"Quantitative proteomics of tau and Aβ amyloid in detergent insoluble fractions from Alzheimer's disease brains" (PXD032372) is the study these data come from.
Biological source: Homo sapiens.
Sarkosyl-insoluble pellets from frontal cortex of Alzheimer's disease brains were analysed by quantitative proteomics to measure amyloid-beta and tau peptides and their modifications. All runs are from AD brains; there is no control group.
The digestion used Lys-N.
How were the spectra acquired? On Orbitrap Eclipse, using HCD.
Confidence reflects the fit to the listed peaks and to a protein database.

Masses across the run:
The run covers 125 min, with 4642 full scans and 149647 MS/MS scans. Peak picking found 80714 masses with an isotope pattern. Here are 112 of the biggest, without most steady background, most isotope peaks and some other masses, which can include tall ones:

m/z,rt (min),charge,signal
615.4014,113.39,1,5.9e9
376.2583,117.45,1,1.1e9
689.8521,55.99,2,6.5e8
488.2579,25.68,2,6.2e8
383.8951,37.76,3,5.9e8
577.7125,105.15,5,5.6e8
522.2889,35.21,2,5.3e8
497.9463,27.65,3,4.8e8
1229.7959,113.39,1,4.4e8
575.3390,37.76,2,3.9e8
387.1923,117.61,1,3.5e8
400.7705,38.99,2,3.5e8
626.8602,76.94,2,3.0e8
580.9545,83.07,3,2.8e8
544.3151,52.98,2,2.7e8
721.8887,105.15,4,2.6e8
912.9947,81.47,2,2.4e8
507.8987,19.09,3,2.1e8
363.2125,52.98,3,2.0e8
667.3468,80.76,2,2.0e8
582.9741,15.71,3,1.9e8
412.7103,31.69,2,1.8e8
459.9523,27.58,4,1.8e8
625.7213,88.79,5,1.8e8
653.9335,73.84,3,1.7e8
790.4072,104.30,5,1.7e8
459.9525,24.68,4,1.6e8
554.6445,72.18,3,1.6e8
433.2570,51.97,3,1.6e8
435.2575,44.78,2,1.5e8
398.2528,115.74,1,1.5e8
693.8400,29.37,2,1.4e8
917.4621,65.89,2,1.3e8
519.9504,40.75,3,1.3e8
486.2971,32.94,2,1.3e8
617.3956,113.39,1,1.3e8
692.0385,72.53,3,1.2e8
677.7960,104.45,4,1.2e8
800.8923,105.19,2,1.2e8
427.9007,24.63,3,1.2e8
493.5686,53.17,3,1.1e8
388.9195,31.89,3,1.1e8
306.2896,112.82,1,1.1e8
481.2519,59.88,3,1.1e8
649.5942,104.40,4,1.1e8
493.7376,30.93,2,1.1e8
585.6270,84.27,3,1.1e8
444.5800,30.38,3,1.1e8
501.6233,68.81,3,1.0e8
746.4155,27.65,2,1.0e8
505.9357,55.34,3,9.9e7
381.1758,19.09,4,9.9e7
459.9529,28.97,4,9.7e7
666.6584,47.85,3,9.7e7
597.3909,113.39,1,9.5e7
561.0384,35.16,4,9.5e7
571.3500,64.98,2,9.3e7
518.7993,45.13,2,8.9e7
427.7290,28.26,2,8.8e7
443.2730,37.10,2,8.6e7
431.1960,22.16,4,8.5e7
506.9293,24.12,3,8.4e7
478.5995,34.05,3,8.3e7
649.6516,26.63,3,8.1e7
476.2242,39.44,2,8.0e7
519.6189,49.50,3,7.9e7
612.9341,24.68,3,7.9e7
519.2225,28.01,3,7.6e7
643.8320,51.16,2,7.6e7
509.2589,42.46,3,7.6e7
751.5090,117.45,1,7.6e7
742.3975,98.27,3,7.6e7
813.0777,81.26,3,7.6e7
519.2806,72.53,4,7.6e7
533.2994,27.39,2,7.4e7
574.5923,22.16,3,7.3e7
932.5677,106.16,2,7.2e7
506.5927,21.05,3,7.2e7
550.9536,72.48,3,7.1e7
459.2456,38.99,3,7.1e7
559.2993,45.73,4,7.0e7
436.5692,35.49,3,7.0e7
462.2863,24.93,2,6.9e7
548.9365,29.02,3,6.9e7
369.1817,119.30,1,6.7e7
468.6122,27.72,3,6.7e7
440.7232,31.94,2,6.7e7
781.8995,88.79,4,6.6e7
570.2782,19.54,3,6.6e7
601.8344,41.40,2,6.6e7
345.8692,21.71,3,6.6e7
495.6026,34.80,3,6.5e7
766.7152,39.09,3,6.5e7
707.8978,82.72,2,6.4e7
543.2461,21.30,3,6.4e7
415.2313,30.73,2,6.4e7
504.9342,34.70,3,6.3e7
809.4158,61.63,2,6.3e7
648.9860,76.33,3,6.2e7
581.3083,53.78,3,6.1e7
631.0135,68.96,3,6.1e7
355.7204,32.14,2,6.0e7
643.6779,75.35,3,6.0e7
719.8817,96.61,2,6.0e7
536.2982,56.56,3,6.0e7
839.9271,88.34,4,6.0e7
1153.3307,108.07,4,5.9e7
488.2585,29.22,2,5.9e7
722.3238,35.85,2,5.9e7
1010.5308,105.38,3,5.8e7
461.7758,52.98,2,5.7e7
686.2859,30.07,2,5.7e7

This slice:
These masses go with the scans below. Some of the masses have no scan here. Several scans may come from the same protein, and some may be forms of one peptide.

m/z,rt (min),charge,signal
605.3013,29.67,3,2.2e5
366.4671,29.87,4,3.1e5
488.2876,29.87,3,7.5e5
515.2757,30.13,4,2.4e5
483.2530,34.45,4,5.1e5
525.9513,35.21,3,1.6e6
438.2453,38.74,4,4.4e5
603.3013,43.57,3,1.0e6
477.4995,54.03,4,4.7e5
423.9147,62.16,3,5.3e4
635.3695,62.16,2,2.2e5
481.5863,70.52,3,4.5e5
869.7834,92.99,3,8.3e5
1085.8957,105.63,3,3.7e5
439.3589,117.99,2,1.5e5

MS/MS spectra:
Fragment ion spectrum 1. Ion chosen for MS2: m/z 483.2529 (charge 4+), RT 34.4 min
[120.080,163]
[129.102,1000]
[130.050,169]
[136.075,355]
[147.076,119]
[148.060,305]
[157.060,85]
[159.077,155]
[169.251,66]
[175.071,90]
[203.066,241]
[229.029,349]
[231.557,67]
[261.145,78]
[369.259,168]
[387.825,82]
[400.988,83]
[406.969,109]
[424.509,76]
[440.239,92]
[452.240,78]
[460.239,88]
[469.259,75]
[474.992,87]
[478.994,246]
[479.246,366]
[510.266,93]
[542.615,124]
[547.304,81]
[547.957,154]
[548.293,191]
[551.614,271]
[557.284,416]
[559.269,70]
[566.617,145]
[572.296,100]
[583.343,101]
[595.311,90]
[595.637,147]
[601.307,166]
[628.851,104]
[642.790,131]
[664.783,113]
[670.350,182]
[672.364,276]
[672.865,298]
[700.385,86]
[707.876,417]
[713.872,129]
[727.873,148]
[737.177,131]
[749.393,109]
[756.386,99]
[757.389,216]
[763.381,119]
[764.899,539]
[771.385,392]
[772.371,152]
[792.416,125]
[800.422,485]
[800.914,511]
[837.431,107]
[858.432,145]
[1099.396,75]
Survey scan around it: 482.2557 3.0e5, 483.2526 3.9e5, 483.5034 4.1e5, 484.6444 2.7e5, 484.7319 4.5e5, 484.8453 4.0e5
Fragment ions:
ion	m/z
y1	148.06
y2	261.15
y10^2	547.30
y11^2	628.85
y12^2	672.36
y13^2	707.88
y14^2	764.90
y14^3	510.27
y15^2	800.42
y16^3	572.30
y17^3	601.31
b16^3	557.28
y1-H2O	130.05
y14-NH3^2	756.39
p-NH3^4	478.99
Y immonium	136.08
p-NH3^4 13C	479.25
y12^2 13C	672.87
Proposed peptide: KSDANASYLRAARAGHLE 0.99
From: Ankyrin-3 (ANK3, Q12955)

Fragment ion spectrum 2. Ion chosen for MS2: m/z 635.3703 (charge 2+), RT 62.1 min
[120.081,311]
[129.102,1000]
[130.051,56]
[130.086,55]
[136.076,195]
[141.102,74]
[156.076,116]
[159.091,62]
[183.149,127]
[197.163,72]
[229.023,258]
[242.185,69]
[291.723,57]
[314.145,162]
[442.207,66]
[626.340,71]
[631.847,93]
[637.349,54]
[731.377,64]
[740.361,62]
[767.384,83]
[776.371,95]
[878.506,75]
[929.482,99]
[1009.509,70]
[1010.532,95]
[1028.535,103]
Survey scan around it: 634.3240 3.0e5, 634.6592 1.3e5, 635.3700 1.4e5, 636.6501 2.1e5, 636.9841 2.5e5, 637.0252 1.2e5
Fragment ions:
ion	m/z
y3	314.15
y4	442.21
y8	929.48
y9	1028.54
b2	242.19
y9-H2O	1010.53
F immonium	120.08
Proposed peptide: KIVNFLLQHSA 0.90
From: Ankyrin-3 (ANK3, Q12955)

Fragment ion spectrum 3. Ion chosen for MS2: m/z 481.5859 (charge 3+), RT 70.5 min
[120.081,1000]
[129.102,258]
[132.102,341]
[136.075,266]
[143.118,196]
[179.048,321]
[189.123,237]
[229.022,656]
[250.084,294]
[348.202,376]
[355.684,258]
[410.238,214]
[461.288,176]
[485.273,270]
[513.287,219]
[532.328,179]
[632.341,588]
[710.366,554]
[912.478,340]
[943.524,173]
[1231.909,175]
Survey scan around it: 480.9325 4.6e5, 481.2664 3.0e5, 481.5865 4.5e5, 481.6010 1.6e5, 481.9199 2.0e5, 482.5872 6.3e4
Fragment ions:
ion	m/z
y1	179.05
y2	250.08
y6	710.37
y6^2	355.68
b5	485.27
b6	632.34
b9	943.52
b4-H2O	410.24
int PLH	348.20
int PLHI	461.29
int PLHIA	532.33
F immonium	120.08
Proposed peptide: KALN[Deamidated]GFTPLHIAC[Carbamidomethyl] 0.90
From: Ankyrin-3 (ANK3, Q12955)

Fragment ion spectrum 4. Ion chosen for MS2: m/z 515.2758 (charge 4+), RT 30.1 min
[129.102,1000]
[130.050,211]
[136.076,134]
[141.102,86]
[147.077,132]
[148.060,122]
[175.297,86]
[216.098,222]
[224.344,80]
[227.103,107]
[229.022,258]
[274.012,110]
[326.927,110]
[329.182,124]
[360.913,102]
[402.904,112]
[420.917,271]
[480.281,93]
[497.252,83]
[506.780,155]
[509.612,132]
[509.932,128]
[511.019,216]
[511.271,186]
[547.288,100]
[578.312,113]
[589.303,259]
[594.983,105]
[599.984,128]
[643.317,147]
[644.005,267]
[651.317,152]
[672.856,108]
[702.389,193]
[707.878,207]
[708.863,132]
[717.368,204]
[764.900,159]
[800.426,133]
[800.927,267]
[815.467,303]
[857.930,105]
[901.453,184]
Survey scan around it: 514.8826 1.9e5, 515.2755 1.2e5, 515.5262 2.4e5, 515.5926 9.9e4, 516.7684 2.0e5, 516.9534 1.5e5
Compared with scan 1, this peptide measures about 128.09 Da heavier. Recurring here: scan 1's y1, y13^2, y14^2 and y15^2. Shifted by that mass, divided by the ion's charge: that scan's b16^3 to 599.98 (b17^3 here), y17^3 to 644.01 (y18^3 here).
Fragment ions:
ion	m/z
y1	148.06
y13^2	707.88
y14^2	764.90
y15^2	800.43
y16^2	857.93
y17^2	901.45
y18^3	644.01
b2^2	129.10
b17^3	599.98
y1-H2O	130.05
p-NH3^4	511.02
Y immonium	136.08
p-NH3^4 13C	511.27
Proposed peptide: KKSDANASYLRAARAGHLE 0.90
From: Ankyrin-3 (ANK3, Q12955)

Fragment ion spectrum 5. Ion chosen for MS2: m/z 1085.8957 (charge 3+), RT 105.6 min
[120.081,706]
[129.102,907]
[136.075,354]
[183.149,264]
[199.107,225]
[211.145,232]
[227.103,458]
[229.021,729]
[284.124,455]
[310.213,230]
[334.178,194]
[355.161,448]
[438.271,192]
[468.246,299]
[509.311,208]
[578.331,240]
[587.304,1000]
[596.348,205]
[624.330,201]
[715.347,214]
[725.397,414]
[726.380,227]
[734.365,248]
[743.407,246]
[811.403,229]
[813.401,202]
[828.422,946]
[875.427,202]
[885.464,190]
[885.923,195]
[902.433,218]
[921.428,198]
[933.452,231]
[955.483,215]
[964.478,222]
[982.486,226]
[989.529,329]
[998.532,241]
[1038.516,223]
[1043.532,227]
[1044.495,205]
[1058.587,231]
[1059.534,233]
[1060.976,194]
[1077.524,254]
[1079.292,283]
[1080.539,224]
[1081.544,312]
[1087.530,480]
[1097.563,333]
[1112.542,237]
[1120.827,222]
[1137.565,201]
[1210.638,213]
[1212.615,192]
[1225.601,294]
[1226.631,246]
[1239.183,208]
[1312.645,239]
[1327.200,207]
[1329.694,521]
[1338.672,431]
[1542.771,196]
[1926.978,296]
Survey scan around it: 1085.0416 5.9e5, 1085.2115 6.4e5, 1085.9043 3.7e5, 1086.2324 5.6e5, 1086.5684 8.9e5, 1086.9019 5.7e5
Fragment ions:
ion	m/z
y6	587.30
y7	734.37
y13	1329.69
b6	715.35
b7	828.42
b9	982.49
b12	1225.60
b13	1338.67
b14^2	726.38
b16^2	813.40
b19	1926.98
b2-H2O^2	120.08
b7-NH3	811.40
b9-H2O	964.48
b19-NH3^2	955.48
int GPE	284.12
int VPL	310.21
int PEGA	355.16
int PLVQ	438.27
int PEGAL	468.25
int PLVQA	509.31
Proposed peptide: KQESNQIGPEGGILSSTTVPLVQASFPEGALT 0.90
From: Ankyrin-3 (ANK3, Q12955)

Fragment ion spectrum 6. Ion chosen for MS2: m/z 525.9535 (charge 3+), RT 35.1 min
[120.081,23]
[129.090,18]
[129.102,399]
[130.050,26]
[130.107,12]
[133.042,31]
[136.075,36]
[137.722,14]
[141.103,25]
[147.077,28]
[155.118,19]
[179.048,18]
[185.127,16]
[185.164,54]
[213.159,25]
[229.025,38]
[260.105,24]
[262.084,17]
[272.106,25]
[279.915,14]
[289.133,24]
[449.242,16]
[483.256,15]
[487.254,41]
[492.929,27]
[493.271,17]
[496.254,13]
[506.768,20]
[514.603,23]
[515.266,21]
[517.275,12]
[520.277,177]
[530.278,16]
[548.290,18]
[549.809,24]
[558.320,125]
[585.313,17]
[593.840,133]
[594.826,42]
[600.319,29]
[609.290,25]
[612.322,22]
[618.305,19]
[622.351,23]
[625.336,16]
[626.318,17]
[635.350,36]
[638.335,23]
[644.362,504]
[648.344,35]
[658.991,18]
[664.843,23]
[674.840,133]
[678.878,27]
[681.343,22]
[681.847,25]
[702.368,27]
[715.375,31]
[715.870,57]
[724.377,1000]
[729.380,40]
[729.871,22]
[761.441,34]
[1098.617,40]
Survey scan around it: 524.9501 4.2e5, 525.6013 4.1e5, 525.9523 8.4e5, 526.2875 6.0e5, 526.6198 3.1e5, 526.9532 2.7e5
Fragment ions:
ion	m/z
y5	648.34
y9^2	558.32
y10^2	593.84
y11^2	644.36
y12^2	724.38
y12^3	483.26
b2	289.13
y2-H2O	213.16
y4-NH3	530.28
y9-NH3	1098.62
y9-NH3^2	549.81
y11-H2O^2	635.35
y12-H2O^2	715.38
y12-NH3^2	715.87
b2-NH3	272.11
b9-NH3^2	506.77
p-NH3^3	520.28
int C[Carbamidomethyl]T	262.08
C(cam) immonium	133.04
Proposed peptide: KC[Carbamidomethyl]TAPTRITC[Carbamidomethyl]RLV 0.99
From: Ankyrin-3 (ANK3, Q12955)

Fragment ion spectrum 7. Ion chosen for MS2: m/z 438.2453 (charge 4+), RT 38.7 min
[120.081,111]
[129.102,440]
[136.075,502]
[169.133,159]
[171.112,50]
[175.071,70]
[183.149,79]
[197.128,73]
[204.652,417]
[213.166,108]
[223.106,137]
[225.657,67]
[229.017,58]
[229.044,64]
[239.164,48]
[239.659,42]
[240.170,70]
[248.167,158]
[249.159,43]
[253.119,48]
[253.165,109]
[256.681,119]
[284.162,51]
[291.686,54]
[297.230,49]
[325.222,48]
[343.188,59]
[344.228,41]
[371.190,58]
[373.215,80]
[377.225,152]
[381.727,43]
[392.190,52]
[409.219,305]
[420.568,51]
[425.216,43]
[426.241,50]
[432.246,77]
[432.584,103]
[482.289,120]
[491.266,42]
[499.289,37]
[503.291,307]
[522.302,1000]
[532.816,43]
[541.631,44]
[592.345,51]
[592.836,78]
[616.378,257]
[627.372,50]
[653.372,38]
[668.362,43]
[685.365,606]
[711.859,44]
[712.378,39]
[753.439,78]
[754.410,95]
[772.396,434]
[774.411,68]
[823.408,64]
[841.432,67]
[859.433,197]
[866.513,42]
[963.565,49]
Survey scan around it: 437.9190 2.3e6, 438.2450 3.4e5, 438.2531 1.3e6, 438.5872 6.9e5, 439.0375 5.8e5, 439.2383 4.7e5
Fragment ions:
ion	m/z
y5	503.29
y6	616.38
y7	753.44
y7^2	377.23
y8	866.51
y9	963.57
y9^2	482.29
y10^2	532.82
y13^2	711.86
y2-H2O	171.11
b4-NH3	426.24
Proposed peptide: KAKDDQTPLHISARLG 0.90
From: Ankyrin-3 (ANK3, Q12955)
Likely also present: KKPVSSYLRFS, charge 3, m/z 437.92; its peaks: y2 253.12, y3 409.22, y4 522.30, y5 685.37, y6 772.40, y7 859.43

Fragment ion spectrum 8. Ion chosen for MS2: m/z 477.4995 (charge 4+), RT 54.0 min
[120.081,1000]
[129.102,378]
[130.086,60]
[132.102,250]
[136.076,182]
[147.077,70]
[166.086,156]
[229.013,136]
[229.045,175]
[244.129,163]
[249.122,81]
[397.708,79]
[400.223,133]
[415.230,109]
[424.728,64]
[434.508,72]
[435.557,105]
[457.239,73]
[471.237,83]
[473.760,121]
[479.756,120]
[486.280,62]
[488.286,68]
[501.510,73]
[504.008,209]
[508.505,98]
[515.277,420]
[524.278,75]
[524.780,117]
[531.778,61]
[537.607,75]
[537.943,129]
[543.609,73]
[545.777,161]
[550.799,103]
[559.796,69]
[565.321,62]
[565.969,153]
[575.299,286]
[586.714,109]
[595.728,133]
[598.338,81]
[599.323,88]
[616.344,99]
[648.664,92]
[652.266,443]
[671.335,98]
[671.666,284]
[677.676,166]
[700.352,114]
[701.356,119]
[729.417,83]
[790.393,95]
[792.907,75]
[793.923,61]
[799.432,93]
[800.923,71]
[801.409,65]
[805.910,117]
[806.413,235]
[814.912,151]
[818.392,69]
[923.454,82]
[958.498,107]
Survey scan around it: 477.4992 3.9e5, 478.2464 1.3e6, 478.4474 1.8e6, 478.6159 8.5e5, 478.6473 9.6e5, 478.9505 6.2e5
Fragment ions:
ion	m/z
y1	132.10
b7^2	415.23
b8	958.50
b8^2	479.76
b14^2	814.91
b14^3	543.61
b8-NH3^2	471.24
b14-H2O^2	805.91
b14-NH3^2	806.41
F immonium	120.08
Proposed peptide: KIRDTSQEPC[Carbamidomethyl]GRLSFL 0.80; none of these 0.20
From: Ankyrin-3 (ANK3, Q12955), if the peptide is right

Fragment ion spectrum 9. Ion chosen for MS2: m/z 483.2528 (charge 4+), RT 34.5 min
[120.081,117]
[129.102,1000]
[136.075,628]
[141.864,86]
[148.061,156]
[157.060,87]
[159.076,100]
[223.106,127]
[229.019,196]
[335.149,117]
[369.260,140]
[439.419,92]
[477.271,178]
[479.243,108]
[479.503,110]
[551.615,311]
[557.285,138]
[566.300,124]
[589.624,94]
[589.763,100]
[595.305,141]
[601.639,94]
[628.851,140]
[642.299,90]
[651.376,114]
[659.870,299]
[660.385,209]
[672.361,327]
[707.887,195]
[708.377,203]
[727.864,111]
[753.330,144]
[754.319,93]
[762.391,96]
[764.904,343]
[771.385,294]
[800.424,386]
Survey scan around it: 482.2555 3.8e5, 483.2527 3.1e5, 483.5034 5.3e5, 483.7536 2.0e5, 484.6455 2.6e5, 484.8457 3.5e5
Same precursor as scan 1 and at about the same time. The peaks in common include scan 1's b16^3, y1, y11^2, y12^2, y13^2, y14^2 and y15^2.
Fragment ions:
ion	m/z
y1	148.06
y11^2	628.85
y12^2	672.36
y13^2	707.89
y14^2	764.90
y15^2	800.42
b16^3	557.29
Y immonium	136.08
Proposed peptide: KSDANASYLRAARAGHLE 0.90
From: Ankyrin-3 (ANK3, Q12955)

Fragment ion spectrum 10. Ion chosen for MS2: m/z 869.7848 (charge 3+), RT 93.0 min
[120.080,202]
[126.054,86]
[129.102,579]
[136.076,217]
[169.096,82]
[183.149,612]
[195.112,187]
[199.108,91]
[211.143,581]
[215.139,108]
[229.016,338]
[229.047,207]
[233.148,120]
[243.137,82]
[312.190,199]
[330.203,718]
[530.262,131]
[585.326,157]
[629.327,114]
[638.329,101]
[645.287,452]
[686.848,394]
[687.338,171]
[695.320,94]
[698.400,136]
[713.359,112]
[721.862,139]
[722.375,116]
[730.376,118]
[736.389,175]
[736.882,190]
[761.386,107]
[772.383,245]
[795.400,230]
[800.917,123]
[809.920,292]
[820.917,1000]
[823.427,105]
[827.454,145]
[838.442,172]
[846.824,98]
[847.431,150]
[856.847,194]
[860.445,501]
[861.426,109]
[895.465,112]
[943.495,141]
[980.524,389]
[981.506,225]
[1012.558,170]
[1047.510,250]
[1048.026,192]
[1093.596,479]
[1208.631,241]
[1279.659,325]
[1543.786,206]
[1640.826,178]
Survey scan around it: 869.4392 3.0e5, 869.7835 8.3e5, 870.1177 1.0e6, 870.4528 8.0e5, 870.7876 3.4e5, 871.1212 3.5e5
Fragment ions:
ion	m/z
y2	233.15
y3	330.20
b5	585.33
b6	698.40
b7	827.45
b9	1012.56
b18^2	1047.51
y2-H2O	215.14
y3-H2O	312.19
b17-H2O^2	981.51
Y immonium	136.08
Proposed peptide: KDIEVLEGKPIYVDC[Carbamidomethyl]YGNLAPLT 0.90
From: Ankyrin-3 (ANK3, Q12955)

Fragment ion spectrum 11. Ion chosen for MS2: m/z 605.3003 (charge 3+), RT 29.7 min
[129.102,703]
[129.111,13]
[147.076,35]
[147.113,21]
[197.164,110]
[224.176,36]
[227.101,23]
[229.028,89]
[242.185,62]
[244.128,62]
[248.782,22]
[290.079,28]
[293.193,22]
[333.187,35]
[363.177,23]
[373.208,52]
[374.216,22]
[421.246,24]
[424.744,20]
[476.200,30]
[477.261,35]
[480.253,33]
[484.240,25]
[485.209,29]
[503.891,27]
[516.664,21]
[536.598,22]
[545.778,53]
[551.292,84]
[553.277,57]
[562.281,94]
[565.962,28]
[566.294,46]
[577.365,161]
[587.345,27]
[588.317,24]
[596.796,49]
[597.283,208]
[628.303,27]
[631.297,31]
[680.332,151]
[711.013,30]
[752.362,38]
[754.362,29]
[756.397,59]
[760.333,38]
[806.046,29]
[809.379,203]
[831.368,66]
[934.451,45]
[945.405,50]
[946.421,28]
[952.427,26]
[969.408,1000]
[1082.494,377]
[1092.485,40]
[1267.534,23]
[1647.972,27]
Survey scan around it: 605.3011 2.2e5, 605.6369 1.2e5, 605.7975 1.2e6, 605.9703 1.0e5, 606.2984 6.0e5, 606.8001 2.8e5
Fragment ions:
ion	m/z
y1	147.11
y3	373.21
y5	631.30
y6	760.33
y7	831.37
y8	945.41
b6	756.40
y1-H2O	129.10
y4-H2O	484.24
R immonium	129.11
Proposed peptide: KNRDLEINAEEEPEK 0.90
From: Ankyrin-3 (ANK3, Q12955)

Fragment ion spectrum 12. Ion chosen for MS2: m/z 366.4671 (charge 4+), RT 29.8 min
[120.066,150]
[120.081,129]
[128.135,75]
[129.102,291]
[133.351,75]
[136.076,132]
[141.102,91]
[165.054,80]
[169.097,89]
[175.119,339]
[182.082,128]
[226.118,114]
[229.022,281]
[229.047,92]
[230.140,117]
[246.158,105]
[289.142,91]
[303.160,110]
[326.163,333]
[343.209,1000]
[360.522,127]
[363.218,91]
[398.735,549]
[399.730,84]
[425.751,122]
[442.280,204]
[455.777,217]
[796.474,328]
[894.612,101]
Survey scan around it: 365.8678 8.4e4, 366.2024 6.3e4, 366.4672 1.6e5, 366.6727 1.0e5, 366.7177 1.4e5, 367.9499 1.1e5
Fragment ions:
ion	m/z
y1	175.12
y2	246.16
y3	343.21
y4	442.28
b6^2	363.22
b7	796.47
b7^2	398.74
int PA-CO	141.10
int PA	169.10
int PQ	226.12
Proposed peptide: KRLETPAPQVPAR 0.99
From: ProSAAS (PCSK1N, Q9UHG2)

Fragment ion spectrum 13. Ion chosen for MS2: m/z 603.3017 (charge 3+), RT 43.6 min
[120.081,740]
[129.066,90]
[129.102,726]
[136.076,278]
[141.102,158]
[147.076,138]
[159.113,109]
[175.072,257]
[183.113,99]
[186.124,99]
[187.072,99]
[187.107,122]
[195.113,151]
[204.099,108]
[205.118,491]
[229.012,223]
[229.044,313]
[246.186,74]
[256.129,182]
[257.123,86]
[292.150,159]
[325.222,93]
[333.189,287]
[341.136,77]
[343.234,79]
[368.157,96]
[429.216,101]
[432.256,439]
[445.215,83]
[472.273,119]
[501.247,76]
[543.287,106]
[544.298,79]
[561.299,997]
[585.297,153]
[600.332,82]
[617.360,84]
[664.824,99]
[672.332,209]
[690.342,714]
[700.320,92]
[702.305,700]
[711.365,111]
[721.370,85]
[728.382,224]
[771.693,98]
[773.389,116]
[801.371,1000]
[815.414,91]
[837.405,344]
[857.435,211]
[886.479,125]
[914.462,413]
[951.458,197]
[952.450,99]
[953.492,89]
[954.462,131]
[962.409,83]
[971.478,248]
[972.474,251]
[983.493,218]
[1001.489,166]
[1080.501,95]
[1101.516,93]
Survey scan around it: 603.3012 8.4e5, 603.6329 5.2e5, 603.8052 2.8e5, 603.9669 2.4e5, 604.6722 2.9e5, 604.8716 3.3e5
Fragment ions:
ion	m/z
y3	333.19
y4	432.26
y5	561.30
y6	690.34
y7	837.41
y8	951.46
y9	1080.50
b3	343.23
b4	472.27
b5	600.33
b6	728.38
b7	857.44
b7^2	429.22
b8	971.48
y5-H2O	543.29
y6-H2O	672.33
b3-H2O	325.22
b6-NH3	711.37
b8-NH3	954.46
b9-NH3	1101.52
int QQ	257.12
F immonium	120.08
b8 13C	972.47
Proposed peptide: KTLEQQENFEEVARS 0.90
From: Ankyrin-3 (ANK3, Q12955)

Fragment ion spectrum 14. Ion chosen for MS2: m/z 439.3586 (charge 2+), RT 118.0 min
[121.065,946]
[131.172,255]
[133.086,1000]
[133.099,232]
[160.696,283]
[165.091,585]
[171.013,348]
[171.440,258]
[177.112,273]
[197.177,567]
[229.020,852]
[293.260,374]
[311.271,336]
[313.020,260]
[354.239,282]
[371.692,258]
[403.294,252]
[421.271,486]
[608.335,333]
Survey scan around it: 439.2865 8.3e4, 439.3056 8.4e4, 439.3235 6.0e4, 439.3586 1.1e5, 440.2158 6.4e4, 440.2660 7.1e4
Fragment ions: no assignments
Proposed peptide: unidentified

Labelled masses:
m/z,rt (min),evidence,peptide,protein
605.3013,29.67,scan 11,KNRDLEINAEEEPEK,ANK3
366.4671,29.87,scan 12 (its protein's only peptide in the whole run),KRLETPAPQVPAR,PCSK1N (rests on one peptide)
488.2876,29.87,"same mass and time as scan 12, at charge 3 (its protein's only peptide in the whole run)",KRLETPAPQVPAR,PCSK1N (rests on one peptide)
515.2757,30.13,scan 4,KKSDANASYLRAARAGHLE,ANK3
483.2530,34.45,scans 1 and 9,KSDANASYLRAARAGHLE,ANK3
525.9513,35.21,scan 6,KC[Carbamidomethyl]TAPTRITC[Carbamidomethyl]RLV,ANK3
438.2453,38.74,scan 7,KAKDDQTPLHISARLG,ANK3
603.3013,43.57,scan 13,KTLEQQENFEEVARS,ANK3
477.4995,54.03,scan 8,KIRDTSQEPC[Carbamidomethyl]GRLSFL (uncertain),"ANK3, if the peptide is right"
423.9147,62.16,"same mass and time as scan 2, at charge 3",KIVNFLLQHSA,ANK3
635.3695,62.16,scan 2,KIVNFLLQHSA,ANK3
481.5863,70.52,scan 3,KALN[Deamidated]GFTPLHIAC[Carbamidomethyl],ANK3
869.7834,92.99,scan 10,KDIEVLEGKPIYVDC[Carbamidomethyl]YGNLAPLT,ANK3
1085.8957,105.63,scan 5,KQESNQIGPEGGILSSTTVPLVQASFPEGALT,ANK3
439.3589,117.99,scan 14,not assigned,-

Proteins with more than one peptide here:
- Scans 1, 2, 3, 4, 5, 6, 7, 9, 10, 11 and 13: 10 peptides of Ankyrin-3 (ANK3, Q12955). These scans cover residues 10-24, 37-55, 396-408, 495-510, 744-754, 1013-1025, 1141-1172 and 1340-1377 of its 4377 residues. Scan 8 may belong here too.